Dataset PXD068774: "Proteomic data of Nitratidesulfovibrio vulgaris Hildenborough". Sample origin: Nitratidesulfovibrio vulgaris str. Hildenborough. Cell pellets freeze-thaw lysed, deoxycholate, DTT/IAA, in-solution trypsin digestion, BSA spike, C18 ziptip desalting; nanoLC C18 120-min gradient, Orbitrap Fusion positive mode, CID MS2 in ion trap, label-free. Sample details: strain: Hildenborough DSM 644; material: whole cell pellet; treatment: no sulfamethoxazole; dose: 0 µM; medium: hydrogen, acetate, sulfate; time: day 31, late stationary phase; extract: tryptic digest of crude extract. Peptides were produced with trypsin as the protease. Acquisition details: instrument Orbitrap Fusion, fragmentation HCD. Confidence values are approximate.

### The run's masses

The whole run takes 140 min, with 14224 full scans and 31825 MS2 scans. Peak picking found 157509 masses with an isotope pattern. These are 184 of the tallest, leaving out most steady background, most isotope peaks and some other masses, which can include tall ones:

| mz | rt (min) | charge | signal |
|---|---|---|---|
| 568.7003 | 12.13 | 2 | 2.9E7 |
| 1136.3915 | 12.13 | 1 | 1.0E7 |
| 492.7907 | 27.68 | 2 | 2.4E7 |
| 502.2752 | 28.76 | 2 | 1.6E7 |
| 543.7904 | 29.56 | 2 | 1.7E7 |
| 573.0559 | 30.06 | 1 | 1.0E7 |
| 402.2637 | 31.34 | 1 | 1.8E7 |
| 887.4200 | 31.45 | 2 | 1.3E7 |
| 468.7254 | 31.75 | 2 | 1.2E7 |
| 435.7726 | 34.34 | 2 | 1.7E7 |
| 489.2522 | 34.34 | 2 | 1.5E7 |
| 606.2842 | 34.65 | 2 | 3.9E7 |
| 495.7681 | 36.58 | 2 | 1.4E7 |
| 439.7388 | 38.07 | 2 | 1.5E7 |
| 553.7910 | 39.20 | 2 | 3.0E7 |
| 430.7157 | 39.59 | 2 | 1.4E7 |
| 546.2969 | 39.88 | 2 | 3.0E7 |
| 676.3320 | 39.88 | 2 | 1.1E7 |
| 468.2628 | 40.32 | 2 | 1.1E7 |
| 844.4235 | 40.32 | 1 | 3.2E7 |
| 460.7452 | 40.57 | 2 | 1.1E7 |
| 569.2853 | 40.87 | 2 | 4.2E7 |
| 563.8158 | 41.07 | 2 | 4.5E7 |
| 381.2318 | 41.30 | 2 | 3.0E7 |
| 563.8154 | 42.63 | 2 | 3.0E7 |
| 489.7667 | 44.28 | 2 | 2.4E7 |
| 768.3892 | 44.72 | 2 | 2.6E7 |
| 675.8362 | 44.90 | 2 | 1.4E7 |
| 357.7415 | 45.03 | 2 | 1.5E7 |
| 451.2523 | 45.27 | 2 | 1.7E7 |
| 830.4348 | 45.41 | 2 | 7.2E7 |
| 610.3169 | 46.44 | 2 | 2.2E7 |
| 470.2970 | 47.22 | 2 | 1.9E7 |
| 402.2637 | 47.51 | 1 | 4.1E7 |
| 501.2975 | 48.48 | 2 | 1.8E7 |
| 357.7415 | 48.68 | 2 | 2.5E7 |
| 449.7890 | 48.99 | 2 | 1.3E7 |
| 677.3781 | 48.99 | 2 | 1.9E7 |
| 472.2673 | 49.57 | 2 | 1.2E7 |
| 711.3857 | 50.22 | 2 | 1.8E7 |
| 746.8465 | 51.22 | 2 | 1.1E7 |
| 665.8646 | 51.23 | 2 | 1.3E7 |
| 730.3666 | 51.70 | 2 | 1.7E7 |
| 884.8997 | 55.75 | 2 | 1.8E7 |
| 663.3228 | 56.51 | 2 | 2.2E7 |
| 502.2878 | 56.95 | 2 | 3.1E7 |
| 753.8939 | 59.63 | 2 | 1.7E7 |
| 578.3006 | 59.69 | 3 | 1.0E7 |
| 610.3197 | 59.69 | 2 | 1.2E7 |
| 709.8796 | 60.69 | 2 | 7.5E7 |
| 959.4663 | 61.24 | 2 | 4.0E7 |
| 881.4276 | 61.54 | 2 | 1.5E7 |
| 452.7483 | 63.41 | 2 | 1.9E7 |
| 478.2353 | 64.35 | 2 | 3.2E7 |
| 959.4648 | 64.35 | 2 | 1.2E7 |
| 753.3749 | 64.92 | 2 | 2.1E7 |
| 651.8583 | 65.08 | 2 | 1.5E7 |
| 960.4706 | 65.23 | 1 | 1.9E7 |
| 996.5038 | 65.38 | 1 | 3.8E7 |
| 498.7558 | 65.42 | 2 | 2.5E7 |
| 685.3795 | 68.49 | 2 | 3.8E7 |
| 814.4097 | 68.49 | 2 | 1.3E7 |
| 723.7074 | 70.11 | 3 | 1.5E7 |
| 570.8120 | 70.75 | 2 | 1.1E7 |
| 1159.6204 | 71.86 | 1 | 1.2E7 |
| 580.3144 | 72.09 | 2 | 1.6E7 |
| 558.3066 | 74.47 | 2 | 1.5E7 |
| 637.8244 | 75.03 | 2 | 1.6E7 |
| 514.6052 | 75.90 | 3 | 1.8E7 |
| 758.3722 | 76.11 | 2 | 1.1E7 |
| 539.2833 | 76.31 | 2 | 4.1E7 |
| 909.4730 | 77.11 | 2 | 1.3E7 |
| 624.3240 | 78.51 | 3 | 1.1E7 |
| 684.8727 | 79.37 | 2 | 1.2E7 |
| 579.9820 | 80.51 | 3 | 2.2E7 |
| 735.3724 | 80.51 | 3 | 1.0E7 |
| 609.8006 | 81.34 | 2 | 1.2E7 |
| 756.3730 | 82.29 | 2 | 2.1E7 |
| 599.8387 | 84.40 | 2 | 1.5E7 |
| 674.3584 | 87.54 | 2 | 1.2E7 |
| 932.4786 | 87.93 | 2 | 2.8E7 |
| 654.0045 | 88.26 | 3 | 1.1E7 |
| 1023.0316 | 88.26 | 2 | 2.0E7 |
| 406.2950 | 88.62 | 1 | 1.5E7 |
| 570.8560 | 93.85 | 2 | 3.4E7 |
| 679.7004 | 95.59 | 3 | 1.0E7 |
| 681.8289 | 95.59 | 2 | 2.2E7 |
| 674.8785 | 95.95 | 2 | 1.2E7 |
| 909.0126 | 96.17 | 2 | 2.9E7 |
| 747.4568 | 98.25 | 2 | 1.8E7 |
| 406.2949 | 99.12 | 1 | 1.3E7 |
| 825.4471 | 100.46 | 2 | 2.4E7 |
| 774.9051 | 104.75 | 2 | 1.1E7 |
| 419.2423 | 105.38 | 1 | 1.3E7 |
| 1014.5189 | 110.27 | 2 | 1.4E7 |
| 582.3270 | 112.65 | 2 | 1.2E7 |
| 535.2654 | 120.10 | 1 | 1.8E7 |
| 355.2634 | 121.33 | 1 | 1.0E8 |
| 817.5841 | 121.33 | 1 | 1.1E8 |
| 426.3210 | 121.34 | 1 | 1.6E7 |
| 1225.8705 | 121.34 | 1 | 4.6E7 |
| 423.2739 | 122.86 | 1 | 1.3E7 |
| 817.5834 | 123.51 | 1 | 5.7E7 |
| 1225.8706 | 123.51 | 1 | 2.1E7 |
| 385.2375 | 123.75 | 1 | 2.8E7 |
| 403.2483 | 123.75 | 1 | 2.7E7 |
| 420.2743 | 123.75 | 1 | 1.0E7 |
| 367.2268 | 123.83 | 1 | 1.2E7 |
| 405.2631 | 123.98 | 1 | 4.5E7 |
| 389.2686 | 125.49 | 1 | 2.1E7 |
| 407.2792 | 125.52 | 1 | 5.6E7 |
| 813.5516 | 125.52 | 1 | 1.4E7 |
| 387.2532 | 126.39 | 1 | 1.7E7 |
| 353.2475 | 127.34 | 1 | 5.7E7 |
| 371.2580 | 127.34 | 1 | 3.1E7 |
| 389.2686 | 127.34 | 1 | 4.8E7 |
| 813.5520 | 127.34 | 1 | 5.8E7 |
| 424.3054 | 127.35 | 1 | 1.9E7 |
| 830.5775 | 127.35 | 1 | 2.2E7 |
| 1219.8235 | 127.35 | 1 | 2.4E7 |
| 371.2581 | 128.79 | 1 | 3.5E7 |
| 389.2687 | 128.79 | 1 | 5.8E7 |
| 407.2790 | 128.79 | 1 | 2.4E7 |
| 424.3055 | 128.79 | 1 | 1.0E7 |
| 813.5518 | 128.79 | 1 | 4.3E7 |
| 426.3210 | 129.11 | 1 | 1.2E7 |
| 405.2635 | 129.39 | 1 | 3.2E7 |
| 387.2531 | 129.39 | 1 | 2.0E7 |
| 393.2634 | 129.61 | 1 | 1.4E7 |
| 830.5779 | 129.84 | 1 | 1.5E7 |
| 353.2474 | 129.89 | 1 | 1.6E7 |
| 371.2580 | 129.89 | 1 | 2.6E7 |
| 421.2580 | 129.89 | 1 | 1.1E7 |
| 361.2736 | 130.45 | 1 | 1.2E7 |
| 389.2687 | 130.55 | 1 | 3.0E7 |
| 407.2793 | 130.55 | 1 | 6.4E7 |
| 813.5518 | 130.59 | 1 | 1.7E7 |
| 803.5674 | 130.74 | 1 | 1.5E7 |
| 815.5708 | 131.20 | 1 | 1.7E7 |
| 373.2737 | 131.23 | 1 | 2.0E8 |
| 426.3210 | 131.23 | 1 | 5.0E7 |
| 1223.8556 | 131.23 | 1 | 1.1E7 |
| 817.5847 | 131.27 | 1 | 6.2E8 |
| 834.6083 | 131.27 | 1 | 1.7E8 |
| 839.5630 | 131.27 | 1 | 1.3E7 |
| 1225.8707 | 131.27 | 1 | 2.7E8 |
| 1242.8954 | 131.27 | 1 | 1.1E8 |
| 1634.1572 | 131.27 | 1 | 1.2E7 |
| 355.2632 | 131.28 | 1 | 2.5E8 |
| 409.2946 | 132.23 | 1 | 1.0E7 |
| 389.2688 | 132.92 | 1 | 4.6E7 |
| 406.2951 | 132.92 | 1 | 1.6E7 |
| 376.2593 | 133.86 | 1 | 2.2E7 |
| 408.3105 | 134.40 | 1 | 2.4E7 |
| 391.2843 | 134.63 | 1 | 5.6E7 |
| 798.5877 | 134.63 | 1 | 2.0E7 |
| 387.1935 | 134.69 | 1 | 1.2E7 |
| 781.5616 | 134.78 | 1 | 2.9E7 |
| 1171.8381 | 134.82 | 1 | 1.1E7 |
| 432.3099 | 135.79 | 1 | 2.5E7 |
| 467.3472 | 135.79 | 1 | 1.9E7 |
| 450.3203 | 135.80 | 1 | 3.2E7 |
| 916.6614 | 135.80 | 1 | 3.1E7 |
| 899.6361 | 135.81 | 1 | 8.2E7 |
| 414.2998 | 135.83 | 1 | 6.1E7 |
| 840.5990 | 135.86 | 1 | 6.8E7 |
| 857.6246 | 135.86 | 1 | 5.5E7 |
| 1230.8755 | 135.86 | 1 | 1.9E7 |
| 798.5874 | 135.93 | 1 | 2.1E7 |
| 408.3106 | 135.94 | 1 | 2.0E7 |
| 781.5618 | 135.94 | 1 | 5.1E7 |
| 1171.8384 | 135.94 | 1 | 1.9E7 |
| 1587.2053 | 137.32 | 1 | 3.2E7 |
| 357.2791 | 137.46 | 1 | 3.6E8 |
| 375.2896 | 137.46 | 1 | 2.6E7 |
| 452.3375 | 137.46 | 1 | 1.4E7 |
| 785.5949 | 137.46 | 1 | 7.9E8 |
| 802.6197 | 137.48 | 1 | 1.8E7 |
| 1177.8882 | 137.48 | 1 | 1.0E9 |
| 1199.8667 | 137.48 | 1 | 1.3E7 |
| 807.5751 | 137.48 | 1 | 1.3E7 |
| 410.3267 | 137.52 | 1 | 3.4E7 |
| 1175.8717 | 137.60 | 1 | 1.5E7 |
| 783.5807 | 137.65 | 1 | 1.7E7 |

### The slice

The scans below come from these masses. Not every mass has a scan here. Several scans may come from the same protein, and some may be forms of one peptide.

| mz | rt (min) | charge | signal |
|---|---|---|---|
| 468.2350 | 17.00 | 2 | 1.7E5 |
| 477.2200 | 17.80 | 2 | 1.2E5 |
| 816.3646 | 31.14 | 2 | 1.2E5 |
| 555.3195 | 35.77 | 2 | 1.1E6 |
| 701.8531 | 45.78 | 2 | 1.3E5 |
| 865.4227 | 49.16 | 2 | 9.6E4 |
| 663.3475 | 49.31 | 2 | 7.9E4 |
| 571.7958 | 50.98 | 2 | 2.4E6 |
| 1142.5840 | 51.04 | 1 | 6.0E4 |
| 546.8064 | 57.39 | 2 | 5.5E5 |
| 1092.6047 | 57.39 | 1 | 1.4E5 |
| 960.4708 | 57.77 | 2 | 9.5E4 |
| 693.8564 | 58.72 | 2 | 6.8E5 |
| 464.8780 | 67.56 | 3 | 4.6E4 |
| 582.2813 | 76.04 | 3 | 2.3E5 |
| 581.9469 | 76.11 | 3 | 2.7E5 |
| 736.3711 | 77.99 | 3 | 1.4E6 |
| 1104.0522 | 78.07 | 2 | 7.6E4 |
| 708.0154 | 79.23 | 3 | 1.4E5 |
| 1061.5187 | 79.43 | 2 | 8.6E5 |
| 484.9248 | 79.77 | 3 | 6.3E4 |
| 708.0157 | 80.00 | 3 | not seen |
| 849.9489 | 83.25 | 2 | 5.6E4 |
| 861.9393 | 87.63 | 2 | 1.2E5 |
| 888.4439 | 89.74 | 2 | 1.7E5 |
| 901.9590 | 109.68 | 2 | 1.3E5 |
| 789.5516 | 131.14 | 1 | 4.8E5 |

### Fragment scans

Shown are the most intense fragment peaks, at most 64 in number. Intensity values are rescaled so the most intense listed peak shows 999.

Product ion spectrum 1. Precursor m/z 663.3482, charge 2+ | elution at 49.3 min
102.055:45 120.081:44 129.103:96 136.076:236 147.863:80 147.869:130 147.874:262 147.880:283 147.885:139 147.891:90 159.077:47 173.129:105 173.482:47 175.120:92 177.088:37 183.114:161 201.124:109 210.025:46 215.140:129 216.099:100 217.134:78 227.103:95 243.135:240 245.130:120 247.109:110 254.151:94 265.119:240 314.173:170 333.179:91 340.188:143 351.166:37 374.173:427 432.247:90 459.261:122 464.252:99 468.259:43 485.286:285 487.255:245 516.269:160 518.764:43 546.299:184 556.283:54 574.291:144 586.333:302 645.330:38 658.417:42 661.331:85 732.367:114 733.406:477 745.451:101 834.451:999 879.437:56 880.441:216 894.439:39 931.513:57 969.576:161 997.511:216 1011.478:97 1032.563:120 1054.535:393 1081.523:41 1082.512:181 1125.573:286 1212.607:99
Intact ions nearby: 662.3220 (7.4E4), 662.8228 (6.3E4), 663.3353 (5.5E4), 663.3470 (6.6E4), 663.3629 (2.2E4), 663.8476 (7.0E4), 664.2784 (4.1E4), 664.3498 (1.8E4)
Best match: LSAGYTFTPNVR - 0.99
Peak identities: 120.08 is Imm-F; 136.08 is Imm-Y; 159.08 is int(SA); 173.13 is a2; 175.12 is y1; 183.11 is b2-H2O; 201.12 is b2; 216.10 is int(SAG); 247.11 is int(YT-H2O); 254.15 is b3-H2O; 265.12 is int(YT); 468.26 is y4-NH3; 485.29 is y4; 518.76 is y9-H2O(2+); 586.33 is y5; 733.41 is y6; 834.45 is y7; 997.51 is y8; 1054.54 is y9; 1125.57 is y10; 1212.61 is y11
Looks chimeric with: LEAMFADGTVNR [z=2] - 243.14 is b2; 314.17 is b3; 546.30 is y5; 661.33 is y6; 732.37 is y7; 879.44 is y8

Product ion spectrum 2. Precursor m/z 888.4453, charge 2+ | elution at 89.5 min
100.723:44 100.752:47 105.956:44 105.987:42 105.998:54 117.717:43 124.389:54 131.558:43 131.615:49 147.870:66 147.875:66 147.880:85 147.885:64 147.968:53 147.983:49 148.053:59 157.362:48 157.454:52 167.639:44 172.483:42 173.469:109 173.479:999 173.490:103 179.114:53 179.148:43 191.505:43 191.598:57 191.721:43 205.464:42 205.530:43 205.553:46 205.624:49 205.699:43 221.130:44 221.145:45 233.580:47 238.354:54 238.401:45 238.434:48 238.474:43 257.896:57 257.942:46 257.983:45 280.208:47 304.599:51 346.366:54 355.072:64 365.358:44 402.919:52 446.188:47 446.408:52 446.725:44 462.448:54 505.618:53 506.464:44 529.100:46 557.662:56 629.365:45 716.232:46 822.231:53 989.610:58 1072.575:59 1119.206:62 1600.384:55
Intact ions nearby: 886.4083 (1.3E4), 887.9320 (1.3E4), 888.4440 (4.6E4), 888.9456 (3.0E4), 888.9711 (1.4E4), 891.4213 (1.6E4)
Best match: unassigned

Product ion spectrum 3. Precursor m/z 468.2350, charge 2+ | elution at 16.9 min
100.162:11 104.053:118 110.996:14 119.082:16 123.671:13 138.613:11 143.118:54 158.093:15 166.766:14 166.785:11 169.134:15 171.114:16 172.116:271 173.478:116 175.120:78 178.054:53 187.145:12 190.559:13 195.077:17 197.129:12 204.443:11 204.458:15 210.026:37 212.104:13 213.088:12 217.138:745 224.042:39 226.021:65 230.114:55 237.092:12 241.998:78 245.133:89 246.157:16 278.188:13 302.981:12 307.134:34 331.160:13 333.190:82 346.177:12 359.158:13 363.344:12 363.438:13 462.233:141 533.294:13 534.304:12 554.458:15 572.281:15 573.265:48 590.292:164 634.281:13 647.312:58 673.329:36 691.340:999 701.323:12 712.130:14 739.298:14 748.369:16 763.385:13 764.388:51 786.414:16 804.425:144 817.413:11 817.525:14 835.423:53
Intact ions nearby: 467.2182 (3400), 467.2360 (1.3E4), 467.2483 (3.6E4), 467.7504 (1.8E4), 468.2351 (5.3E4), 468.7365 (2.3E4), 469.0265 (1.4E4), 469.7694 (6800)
Best match: MITQESAR - 0.99
Peak identities: 104.05 is Imm-M; 158.09 is y1-NH3; 175.12 is y1; 212.10 is int(TQ-H2O); 217.14 is a2; 230.11 is int(TQ); 245.13 is b2; 246.16 is y2; 333.19 is y3; 346.18 is b3; 359.16 is int(TQE); 462.23 is y4; 572.28 is y5-H2O; 573.27 is y5-NH3; 590.29 is y5; 673.33 is y6-H2O; 691.34 is y6; 786.41 is y7-H2O; 804.43 is y7

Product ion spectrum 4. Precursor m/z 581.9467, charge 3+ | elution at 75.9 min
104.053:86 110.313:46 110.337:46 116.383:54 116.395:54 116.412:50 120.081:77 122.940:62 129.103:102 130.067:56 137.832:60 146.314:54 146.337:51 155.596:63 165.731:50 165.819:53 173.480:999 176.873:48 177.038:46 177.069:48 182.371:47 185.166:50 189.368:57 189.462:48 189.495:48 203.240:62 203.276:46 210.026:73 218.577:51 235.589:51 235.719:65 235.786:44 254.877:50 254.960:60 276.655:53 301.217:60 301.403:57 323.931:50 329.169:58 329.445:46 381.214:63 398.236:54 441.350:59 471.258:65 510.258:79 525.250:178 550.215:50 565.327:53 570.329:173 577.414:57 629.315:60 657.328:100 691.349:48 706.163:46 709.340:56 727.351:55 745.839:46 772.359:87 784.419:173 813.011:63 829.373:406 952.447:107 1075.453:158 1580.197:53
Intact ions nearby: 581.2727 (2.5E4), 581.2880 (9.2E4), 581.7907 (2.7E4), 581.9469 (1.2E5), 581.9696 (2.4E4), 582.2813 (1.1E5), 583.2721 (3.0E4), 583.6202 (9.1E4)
Best match: LNKDVVDMGDFEYAK - 0.99
Peak identities: 104.05 is Imm-M; 120.08 is Imm-F; 129.10 is y1-H2O; 276.66 is b5-H2O(2+); 329.17 is y5(2+); 381.21 is y3; 471.26 is b4; 510.26 is y4; 570.33 is b5; 657.33 is y5; 772.36 is y6; 784.42 is b7; 829.37 is y7; 1075.45 is y9

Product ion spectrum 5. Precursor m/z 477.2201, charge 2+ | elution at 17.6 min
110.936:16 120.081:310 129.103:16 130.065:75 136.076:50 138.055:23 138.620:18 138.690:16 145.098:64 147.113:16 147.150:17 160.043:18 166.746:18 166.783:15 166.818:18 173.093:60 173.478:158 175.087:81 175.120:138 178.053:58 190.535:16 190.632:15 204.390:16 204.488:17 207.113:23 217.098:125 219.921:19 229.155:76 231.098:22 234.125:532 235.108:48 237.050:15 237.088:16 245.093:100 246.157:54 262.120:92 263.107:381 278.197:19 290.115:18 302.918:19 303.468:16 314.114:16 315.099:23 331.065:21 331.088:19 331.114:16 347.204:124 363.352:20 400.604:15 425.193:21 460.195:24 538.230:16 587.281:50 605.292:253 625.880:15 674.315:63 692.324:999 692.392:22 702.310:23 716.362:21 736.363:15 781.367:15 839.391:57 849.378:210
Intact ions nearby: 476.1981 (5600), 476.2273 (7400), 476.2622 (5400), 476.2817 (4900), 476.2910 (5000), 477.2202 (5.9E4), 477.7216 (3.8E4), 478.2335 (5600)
Best match: NFSEETAR - 0.99
Peak identities: 120.08 is Imm-F; 145.10 is int(TA-CO); 173.09 is int(TA); 175.12 is y1; 207.11 is int(FS-CO); 217.10 is int(FS-H2O); 231.10 is int(ET); 234.13 is a2; 235.11 is int(FS); 245.09 is b2-NH3; 246.16 is y2; 262.12 is b2; 347.20 is y3; 587.28 is y5-H2O; 605.29 is y5; 674.32 is y6-H2O; 692.32 is y6; 839.39 is y7

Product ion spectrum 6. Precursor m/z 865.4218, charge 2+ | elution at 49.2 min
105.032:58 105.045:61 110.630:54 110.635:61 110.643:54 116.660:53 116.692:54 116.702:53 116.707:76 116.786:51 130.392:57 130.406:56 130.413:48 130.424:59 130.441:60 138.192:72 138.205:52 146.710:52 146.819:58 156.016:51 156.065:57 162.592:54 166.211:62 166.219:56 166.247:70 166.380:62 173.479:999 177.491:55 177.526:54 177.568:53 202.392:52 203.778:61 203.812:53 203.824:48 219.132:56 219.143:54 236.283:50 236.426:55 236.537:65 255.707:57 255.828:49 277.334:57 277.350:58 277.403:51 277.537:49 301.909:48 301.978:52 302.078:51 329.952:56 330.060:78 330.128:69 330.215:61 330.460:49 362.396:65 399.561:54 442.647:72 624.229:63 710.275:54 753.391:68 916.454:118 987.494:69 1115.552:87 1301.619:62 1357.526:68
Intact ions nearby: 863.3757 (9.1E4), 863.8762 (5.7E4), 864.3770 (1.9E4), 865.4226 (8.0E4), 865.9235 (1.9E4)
Best match: LTDVGEGAAYYSQTVR - 0.90
Peak identities: 753.39 is y6; 916.45 is y7; 987.49 is y8; 1115.55 is y10; 1301.62 is y12

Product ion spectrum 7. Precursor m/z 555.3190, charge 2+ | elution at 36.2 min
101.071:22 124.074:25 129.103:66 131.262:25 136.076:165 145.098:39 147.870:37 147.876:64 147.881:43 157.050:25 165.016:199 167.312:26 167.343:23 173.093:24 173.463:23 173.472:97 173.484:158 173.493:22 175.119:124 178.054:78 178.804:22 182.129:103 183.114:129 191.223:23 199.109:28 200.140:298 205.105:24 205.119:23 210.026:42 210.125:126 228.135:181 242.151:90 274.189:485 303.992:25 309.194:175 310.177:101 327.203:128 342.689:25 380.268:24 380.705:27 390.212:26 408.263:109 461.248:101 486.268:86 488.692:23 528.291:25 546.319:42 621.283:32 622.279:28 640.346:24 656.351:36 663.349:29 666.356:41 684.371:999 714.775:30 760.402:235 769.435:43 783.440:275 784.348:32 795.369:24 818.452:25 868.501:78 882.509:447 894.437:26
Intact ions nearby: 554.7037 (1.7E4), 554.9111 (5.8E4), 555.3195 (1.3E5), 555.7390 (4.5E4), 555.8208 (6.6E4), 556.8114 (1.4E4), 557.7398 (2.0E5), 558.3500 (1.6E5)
Best match: QVVVPTPDVR - 0.99
Peak identities: 101.07 is a1; 175.12 is y1; 199.11 is int(PT); 200.14 is a2; 210.13 is b2-H2O; 228.14 is b2; 274.19 is y2; 309.19 is b3-H2O; 310.18 is b3-NH3; 327.20 is b3; 342.69 is y6(2+); 408.26 is b4-H2O; 486.27 is y4; 546.32 is parent-H2O(2+); 666.36 is y6-H2O; 684.37 is y6; 783.44 is y7; 818.45 is b8-H2O; 882.51 is y8

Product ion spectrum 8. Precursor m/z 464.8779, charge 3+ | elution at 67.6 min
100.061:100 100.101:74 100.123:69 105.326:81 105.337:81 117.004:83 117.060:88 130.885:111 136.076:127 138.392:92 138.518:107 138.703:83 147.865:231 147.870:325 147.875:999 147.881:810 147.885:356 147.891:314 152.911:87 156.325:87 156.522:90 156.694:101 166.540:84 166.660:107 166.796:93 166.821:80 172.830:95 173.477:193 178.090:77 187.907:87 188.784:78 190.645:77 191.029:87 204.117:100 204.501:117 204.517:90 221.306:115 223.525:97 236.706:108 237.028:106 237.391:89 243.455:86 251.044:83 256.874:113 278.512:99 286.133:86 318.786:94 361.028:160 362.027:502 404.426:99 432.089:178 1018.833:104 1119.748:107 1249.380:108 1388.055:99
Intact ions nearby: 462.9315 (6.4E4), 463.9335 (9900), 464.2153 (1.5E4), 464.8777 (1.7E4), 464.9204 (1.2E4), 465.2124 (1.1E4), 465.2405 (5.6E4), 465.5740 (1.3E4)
Best match: not identified

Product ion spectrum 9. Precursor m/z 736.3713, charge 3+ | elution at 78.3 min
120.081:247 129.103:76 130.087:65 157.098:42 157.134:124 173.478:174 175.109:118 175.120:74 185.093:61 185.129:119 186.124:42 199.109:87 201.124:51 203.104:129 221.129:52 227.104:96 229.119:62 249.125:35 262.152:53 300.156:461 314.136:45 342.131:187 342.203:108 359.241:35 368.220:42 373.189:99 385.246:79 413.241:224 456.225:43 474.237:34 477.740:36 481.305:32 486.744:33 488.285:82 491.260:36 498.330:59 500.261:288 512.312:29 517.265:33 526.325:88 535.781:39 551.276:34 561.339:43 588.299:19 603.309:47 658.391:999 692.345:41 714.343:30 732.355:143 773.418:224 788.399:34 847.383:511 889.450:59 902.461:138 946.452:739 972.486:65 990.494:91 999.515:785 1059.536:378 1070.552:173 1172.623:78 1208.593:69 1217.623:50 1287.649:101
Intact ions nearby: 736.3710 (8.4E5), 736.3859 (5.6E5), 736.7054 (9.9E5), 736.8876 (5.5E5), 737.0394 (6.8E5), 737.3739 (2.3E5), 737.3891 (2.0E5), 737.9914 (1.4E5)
Best match: TTEGKPFQTFAPEDPSLVSR - 0.99
Peak identities: 120.08 is Imm-F; 175.11 is a2; 175.12 is y1; 185.09 is b2-H2O; 186.12 is int(GK); 199.11 is int(PE-CO); 201.12 is int(SL); 203.10 is b2; 221.13 is int(TF-CO); 227.10 is int(PE); 249.13 is int(TF); 262.15 is y2; 314.14 is b3-H2O; 342.13 is int(PED); 373.19 is int(PFQ); 474.24 is int(PFQT); 486.74 is b9-H2O(2+); 491.26 is y9-H2O(2+); 500.26 is y9(2+); 517.27 is b5; 535.78 is y10(2+); 561.34 is y5; 658.39 is y6; 692.35 is int(PFQTFA); 773.42 is y7; 788.40 is y14-H2O(2+); 889.45 is b8; 902.46 is y8; 972.49 is b9-H2O; 990.49 is b9; 999.52 is y9; 1070.55 is y10; 1208.59 is b11; 1217.62 is y11; 1287.65 is b12-H2O

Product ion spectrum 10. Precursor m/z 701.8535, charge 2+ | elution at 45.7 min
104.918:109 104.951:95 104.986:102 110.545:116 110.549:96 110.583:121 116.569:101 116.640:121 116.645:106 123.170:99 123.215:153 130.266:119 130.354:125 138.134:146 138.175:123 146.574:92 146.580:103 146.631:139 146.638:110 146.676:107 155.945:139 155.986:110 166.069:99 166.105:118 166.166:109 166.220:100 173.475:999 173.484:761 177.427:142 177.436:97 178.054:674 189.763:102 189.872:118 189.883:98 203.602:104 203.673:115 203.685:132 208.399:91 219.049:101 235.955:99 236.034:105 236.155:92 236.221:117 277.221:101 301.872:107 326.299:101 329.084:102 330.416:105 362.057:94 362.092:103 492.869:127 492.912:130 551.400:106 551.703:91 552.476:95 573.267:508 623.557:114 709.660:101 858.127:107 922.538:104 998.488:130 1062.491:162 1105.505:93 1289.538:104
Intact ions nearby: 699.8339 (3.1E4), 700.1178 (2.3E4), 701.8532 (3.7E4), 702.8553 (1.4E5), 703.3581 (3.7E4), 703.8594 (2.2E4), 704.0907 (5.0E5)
Best match: ALGVTM[+15.9949]QLPEGDR - 0.60
Peak identities: 573.27 is y5; 998.49 is y9-CH4SO; 1062.49 is y9

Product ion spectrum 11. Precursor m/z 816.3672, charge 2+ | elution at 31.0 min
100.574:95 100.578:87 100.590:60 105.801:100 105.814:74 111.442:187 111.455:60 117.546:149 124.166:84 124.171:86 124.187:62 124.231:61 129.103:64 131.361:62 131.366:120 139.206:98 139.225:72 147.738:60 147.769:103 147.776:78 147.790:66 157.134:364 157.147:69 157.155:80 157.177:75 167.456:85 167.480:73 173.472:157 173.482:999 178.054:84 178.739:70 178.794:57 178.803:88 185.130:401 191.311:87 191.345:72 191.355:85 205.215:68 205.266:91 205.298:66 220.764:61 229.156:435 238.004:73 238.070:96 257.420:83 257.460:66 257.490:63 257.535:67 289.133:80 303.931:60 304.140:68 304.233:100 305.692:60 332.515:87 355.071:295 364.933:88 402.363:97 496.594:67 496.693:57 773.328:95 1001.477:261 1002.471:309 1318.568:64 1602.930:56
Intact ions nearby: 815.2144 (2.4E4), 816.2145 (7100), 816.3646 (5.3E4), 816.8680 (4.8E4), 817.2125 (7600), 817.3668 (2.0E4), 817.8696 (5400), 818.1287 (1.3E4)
Best match: DVVDMGDFEYAKDK - 0.60
Peak identities: 129.10 is y1-H2O; 1318.57 is y11

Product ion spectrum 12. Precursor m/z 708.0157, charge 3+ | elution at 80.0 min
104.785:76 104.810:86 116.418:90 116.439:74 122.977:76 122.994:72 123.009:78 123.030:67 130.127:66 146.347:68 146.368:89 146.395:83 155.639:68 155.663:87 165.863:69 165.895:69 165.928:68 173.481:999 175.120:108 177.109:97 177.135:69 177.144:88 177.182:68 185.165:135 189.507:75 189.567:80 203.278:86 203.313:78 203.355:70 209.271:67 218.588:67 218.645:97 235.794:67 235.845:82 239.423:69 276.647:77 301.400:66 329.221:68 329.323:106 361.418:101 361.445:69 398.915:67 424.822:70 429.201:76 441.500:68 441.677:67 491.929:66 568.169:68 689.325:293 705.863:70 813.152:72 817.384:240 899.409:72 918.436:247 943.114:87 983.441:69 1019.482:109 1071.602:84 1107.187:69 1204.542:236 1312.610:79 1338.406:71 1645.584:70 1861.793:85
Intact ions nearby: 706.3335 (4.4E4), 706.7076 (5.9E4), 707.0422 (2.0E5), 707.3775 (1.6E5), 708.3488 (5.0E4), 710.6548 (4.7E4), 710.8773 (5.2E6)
Best match: VAEEIIFSDVTTGAGNDIDR - 0.90
Peak identities: 175.12 is y1; 429.20 is b4; 689.33 is y6; 817.38 is y8; 918.44 is y9; 1019.48 is y10

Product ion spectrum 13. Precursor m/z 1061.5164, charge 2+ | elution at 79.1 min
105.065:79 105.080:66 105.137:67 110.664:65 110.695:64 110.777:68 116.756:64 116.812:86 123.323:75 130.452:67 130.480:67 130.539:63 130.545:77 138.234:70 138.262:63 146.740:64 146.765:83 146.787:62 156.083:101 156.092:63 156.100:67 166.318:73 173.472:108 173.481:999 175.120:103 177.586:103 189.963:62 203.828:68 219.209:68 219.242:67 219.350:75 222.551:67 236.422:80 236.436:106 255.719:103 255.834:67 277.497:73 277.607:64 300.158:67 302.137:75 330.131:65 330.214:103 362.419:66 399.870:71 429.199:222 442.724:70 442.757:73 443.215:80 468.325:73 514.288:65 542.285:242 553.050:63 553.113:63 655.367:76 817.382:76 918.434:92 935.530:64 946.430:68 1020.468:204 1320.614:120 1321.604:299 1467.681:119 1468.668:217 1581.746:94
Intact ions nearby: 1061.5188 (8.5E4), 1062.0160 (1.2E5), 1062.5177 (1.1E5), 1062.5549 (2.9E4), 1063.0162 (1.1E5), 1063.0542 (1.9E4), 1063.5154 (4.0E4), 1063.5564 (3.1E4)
Same neutral mass as scan 12, at another charge. Recurring here: that scan's b4, y1, y8 and y9.
Best match: VAEEIIFSDVTTGAGNDIDR - 0.90
Peak identities: 175.12 is y1; 300.16 is b3; 429.20 is b4; 514.29 is a5; 542.29 is b5; 655.37 is b6; 817.38 is y8; 918.43 is y9; 1320.61 is y13; 1467.68 is y14

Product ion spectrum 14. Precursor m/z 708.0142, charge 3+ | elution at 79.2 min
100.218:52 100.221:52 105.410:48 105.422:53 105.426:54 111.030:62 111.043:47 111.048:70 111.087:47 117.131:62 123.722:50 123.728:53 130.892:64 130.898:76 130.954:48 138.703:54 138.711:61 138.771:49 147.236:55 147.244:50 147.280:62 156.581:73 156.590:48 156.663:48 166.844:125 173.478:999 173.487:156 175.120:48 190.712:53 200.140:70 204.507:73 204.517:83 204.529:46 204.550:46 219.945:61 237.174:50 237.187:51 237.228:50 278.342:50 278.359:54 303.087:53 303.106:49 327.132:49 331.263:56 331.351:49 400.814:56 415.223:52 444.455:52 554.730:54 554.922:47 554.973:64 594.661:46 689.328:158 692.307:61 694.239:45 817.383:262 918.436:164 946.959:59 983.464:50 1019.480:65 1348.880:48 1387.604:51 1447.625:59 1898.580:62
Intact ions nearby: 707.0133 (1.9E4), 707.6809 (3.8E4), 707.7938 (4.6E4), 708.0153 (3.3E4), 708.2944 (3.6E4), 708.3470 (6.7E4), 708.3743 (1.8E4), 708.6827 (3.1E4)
The same neutral mass as scan 13, in a different charge state and at about the same time. Shared peaks include that scan's y1, y8 and y9.
Best match: VAEEIIFSDVTTGAGNDIDR - 0.90
Peak identities: 175.12 is y1; 689.33 is y6; 817.38 is y8; 918.44 is y9; 1019.48 is y10

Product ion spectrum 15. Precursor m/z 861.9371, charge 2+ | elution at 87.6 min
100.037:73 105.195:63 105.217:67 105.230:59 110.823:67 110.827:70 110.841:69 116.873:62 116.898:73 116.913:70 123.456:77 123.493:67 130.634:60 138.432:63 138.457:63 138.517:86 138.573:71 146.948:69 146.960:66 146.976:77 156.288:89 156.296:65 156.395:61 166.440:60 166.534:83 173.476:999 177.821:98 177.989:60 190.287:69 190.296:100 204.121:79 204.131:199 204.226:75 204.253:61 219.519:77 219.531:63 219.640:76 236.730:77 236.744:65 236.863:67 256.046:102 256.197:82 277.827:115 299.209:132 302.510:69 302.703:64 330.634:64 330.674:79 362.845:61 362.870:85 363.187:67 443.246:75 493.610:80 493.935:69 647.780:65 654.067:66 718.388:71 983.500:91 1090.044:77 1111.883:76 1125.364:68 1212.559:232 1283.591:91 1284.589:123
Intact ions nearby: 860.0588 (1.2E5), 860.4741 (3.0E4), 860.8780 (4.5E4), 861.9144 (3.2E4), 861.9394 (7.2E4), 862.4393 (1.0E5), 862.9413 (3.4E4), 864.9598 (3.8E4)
Best match: VETLPGLHPDAVMMGR - 0.30
Peak identities: 363.19 is y3; 443.25 is b4

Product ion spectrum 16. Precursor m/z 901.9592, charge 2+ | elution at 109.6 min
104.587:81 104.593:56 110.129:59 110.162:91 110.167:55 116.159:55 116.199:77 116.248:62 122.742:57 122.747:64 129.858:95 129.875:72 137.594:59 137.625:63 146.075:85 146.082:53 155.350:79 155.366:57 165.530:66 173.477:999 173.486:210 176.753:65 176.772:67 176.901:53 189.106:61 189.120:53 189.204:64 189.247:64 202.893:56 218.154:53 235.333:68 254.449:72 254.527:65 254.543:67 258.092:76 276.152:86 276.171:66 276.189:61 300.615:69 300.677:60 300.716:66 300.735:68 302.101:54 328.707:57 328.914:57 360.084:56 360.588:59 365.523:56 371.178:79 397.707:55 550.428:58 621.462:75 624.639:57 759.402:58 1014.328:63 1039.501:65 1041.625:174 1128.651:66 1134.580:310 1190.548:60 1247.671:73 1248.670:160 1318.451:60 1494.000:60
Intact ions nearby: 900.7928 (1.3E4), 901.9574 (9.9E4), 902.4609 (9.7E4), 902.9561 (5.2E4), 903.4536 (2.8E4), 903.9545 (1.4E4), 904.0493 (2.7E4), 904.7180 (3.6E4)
Best match: NAPC[+57.0215]LIFIDEIDAVGR - 0.60
Peak identities: 759.40 is y7; 1134.58 is y10; 1247.67 is y11

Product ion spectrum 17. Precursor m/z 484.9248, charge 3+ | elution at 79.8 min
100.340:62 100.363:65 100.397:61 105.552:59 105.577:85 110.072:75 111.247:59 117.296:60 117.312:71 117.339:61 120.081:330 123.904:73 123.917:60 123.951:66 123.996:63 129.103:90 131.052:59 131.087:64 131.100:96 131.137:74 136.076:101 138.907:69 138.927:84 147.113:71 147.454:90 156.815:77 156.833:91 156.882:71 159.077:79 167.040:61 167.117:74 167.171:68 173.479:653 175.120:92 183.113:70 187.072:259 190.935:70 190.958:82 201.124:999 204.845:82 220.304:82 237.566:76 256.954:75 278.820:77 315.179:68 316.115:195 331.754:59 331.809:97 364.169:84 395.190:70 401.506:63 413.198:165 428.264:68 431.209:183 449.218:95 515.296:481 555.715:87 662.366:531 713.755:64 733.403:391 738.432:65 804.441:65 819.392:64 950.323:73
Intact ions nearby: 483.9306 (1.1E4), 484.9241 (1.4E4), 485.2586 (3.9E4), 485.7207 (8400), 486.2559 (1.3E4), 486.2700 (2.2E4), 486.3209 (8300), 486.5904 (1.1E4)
Best match: ITAYHEAGHALAAK - 0.60
Peak identities: 110.07 is Imm-H; 129.10 is y1-H2O; 136.08 is Imm-Y; 147.11 is y1; 201.12 is y2-NH3; 413.20 is b8-H2O(2+); 738.43 is y8

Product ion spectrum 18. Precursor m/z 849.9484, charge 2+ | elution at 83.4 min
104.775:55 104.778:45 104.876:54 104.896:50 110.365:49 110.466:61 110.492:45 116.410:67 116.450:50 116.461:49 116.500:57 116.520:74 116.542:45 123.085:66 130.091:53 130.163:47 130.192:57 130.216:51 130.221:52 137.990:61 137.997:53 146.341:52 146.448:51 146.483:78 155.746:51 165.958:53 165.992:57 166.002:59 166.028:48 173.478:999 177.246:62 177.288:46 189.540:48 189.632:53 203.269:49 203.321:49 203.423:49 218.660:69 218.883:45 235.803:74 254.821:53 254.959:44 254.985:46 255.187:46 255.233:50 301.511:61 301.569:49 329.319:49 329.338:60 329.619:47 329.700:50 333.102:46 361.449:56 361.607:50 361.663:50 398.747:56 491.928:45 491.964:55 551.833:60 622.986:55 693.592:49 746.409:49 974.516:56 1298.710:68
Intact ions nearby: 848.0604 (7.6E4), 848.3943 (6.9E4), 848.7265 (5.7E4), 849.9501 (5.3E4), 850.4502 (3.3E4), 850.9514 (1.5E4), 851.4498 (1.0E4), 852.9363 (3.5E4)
Best match: AIDTPNLEVSLEELR - 0.60
Peak identities: 746.41 is y6; 974.52 is y8; 1298.71 is y11

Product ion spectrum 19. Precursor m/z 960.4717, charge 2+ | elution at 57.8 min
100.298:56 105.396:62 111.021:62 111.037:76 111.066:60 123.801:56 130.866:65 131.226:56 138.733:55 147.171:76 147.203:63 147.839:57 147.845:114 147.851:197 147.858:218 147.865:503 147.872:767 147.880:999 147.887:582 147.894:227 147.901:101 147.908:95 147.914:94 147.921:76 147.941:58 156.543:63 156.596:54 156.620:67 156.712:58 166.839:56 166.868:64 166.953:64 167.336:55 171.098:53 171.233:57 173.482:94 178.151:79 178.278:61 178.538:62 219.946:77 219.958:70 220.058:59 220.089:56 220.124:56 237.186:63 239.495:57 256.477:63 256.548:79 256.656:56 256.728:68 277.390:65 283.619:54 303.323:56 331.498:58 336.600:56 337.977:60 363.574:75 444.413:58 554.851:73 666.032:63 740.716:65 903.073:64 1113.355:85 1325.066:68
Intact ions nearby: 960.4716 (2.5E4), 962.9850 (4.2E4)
Best match: unidentified

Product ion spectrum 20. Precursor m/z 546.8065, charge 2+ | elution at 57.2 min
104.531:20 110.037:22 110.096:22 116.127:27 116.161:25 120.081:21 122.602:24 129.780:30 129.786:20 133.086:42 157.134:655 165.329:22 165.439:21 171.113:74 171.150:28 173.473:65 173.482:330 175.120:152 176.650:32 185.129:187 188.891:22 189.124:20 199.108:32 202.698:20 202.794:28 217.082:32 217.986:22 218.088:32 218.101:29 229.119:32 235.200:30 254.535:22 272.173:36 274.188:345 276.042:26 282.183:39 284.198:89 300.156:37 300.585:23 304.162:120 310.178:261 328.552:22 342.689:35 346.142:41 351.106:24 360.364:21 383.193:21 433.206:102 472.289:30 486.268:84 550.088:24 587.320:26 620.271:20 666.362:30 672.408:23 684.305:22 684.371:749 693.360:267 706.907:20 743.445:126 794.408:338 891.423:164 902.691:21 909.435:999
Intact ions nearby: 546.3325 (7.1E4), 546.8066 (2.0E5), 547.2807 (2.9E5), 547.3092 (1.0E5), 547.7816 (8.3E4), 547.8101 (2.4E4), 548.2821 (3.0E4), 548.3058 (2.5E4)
Against scan 7, this peptide measures about 17.02 Da lighter. The peaks in common include that scan's y1, y2, y4, y6 and y6(2+). Moved by the same mass: that scan's b3 to 310.18.
Best match: [-17.0265]-QVVVPTPDVR - 0.99
Peak identities: 175.12 is y1; 274.19 is y2; 282.18 is a3; 310.18 is b3; 342.69 is y6(2+); 486.27 is y4; 587.32 is y5; 666.36 is y6-H2O; 684.37 is y6
Looks chimeric with: ALDTFLEER [z=2] - 185.13 is b2; 300.16 is b3; 304.16 is y2; 433.21 is y3; 693.36 is y5; 794.41 is y6; 909.44 is y7

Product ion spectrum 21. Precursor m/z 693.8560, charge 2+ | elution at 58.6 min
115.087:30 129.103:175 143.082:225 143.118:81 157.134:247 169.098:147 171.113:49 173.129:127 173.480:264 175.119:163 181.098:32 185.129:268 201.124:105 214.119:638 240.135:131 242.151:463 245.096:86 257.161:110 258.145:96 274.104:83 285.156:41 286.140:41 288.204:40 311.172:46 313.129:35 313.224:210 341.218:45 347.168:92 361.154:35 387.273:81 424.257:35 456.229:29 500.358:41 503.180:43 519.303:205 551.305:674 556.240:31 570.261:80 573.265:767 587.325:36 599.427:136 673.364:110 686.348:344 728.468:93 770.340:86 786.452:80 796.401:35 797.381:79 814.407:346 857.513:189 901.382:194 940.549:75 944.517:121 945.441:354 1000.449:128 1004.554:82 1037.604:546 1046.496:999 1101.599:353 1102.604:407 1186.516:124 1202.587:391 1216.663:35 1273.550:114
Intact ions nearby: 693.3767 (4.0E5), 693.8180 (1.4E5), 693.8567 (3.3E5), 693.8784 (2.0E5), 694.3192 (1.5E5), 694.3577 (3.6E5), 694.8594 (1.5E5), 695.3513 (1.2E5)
Best match: ALGVTMQLPEGDR - 0.99
Peak identities: 143.12 is int(LG-CO); 157.13 is a2; 171.11 is int(LG); 173.13 is int(VT-CO); 175.12 is y1; 185.13 is b2; 201.12 is int(VT); 240.14 is int(GVT-H2O); 242.15 is b3; 258.15 is int(GVT); 313.22 is a4; 341.22 is b4; 347.17 is y3; 361.15 is int(TMQ); 424.26 is b5-H2O; 556.24 is y5-NH3; 573.27 is y5; 686.35 is y6; 796.40 is y7-H2O; 797.38 is y7-NH3; 814.41 is y7; 945.44 is y8; 1046.50 is y9; 1202.59 is y11
Looks chimeric with: AAAAPM[+15.9949]EEVIVLR [z=2] - 143.08 is b2; 214.12 is b3; 285.16 is b4; 288.20 is y2; 387.27 is y3; 500.36 is y4; 599.43 is y5; 728.47 is y6; 857.51 is y7; 1004.55 is y8; 1101.60 is y9

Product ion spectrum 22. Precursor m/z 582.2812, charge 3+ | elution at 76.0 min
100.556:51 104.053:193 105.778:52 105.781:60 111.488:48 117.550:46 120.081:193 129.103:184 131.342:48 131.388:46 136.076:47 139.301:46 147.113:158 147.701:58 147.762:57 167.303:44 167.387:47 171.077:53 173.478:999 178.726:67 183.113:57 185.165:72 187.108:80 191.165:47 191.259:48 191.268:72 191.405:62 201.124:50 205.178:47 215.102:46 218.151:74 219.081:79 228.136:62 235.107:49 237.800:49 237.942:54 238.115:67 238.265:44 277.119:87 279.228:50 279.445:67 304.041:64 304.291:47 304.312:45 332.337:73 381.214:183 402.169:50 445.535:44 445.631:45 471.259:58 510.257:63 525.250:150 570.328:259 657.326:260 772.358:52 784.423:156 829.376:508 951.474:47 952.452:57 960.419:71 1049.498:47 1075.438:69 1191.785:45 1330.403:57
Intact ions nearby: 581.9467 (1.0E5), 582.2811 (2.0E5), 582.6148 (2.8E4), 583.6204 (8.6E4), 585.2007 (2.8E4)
Best match: LNKDVVDMGDFEYAK selected as M+1 - 0.99
Peak identities: 104.05 is Imm-M; 120.08 is Imm-F; 129.10 is y1-H2O; 136.08 is Imm-Y; 147.11 is y1; 201.12 is y2-NH3; 218.15 is y2; 228.14 is b2; 381.21 is y3; 471.26 is b4; 510.26 is y4; 570.33 is b5; 657.33 is y5; 772.36 is y6; 784.42 is b7; 829.38 is y7; 960.42 is y8; 1075.44 is y9

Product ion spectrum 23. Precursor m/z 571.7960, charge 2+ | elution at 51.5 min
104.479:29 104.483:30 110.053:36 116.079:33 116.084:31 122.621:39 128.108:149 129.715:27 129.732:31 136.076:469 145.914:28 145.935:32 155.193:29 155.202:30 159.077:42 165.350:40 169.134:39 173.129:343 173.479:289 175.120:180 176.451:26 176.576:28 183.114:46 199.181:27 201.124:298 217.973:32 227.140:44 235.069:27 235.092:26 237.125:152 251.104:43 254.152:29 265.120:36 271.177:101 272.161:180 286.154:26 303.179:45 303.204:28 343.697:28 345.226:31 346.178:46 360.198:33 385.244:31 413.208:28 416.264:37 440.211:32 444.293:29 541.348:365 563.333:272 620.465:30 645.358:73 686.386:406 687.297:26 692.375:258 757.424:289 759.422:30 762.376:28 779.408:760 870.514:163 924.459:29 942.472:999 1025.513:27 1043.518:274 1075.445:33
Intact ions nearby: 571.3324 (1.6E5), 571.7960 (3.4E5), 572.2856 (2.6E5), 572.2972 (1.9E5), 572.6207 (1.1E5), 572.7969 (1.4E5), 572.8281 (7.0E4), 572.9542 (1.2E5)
Best match: VTYSEFLQR - 0.99
Peak identities: 136.08 is Imm-Y; 173.13 is a2; 175.12 is y1; 183.11 is b2-H2O; 201.12 is b2; 237.13 is int(TY-CO); 251.10 is int(YS); 265.12 is int(TY); 286.15 is y2-NH3; 303.18 is y2; 346.18 is b3-H2O; 416.26 is y3; 563.33 is y4; 692.38 is y5; 762.38 is y6-NH3; 779.41 is y6; 924.46 is y7-H2O; 942.47 is y7; 1025.51 is y8-H2O; 1043.52 is y8
Looks chimeric with: SALLAPSEVVR [z=2] - 159.08 is b2; 272.16 is b3; 385.24 is b4; 686.39 is y6; 757.42 is y7; 870.51 is y8

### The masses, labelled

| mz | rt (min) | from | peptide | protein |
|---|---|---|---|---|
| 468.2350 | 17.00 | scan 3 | MITQESAR | ftsH |
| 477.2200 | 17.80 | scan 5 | NFSEETAR | ftsH |
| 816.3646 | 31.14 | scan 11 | DVVDMGDFEYAKDK (uncertain) | ftsH, if the peptide is right |
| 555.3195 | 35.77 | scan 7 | QVVVPTPDVR | ftsH |
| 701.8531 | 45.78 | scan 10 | ALGVTM[+15.9949]QLPEGDR (uncertain) | ftsH, if the peptide is right |
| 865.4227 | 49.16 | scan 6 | LTDVGEGAAYYSQTVR | Molybdopterin oxidoreductase domain protein (Q72BM4) |
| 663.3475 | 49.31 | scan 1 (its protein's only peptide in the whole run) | LSAGYTFTPNVR | hupD (rests on one peptide) |
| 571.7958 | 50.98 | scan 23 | VTYSEFLQR | ftsH |
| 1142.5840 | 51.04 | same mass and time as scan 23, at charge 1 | VTYSEFLQR | ftsH |
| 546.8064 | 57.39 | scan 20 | [-17.0265]-QVVVPTPDVR | ftsH |
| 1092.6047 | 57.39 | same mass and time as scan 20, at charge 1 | [-17.0265]-QVVVPTPDVR | ftsH |
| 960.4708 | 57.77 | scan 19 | unknown | - |
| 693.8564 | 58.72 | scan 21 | ALGVTMQLPEGDR | ftsH |
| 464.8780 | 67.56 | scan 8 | unknown | - |
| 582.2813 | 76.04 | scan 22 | LNKDVVDMGDFEYAK selected as M+1 | ftsH |
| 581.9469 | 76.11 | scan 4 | LNKDVVDMGDFEYAK | ftsH |
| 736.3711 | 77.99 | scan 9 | TTEGKPFQTFAPEDPSLVSR | ftsH |
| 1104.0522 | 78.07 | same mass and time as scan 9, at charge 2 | TTEGKPFQTFAPEDPSLVSR | ftsH |
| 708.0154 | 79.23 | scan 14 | VAEEIIFSDVTTGAGNDIDR | ftsH |
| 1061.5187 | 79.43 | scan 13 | VAEEIIFSDVTTGAGNDIDR | ftsH |
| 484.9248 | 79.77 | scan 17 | ITAYHEAGHALAAK (uncertain) | ftsH, if the peptide is right |
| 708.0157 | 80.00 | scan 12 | VAEEIIFSDVTTGAGNDIDR | ftsH |
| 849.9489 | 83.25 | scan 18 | AIDTPNLEVSLEELR (uncertain) | Molybdopterin oxidoreductase domain protein (Q72BM4), if the peptide is right |
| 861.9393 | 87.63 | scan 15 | VETLPGLHPDAVMMGR (only a guess) | Molybdopterin oxidoreductase domain protein (Q72BM4), if the peptide is right |
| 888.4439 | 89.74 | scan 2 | unknown | - |
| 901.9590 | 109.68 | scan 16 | NAPC[+57.0215]LIFIDEIDAVGR (uncertain) | ftsH, if the peptide is right |
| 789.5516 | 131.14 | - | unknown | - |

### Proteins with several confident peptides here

- Scans 3, 4, 5, 7, 9, 12, 13, 14, 20, 21, 22 and 23: 8 peptides of ATP-dependent zinc metalloprotease FtsH (ftsH, Q72CK5). These scans cover residues 35-43, 63-82, 142-149, 317-326, 376-390, 443-455, 475-494 and 535-542 of its 656 residues. Scans 10, 11, 16 and 17 may belong here too.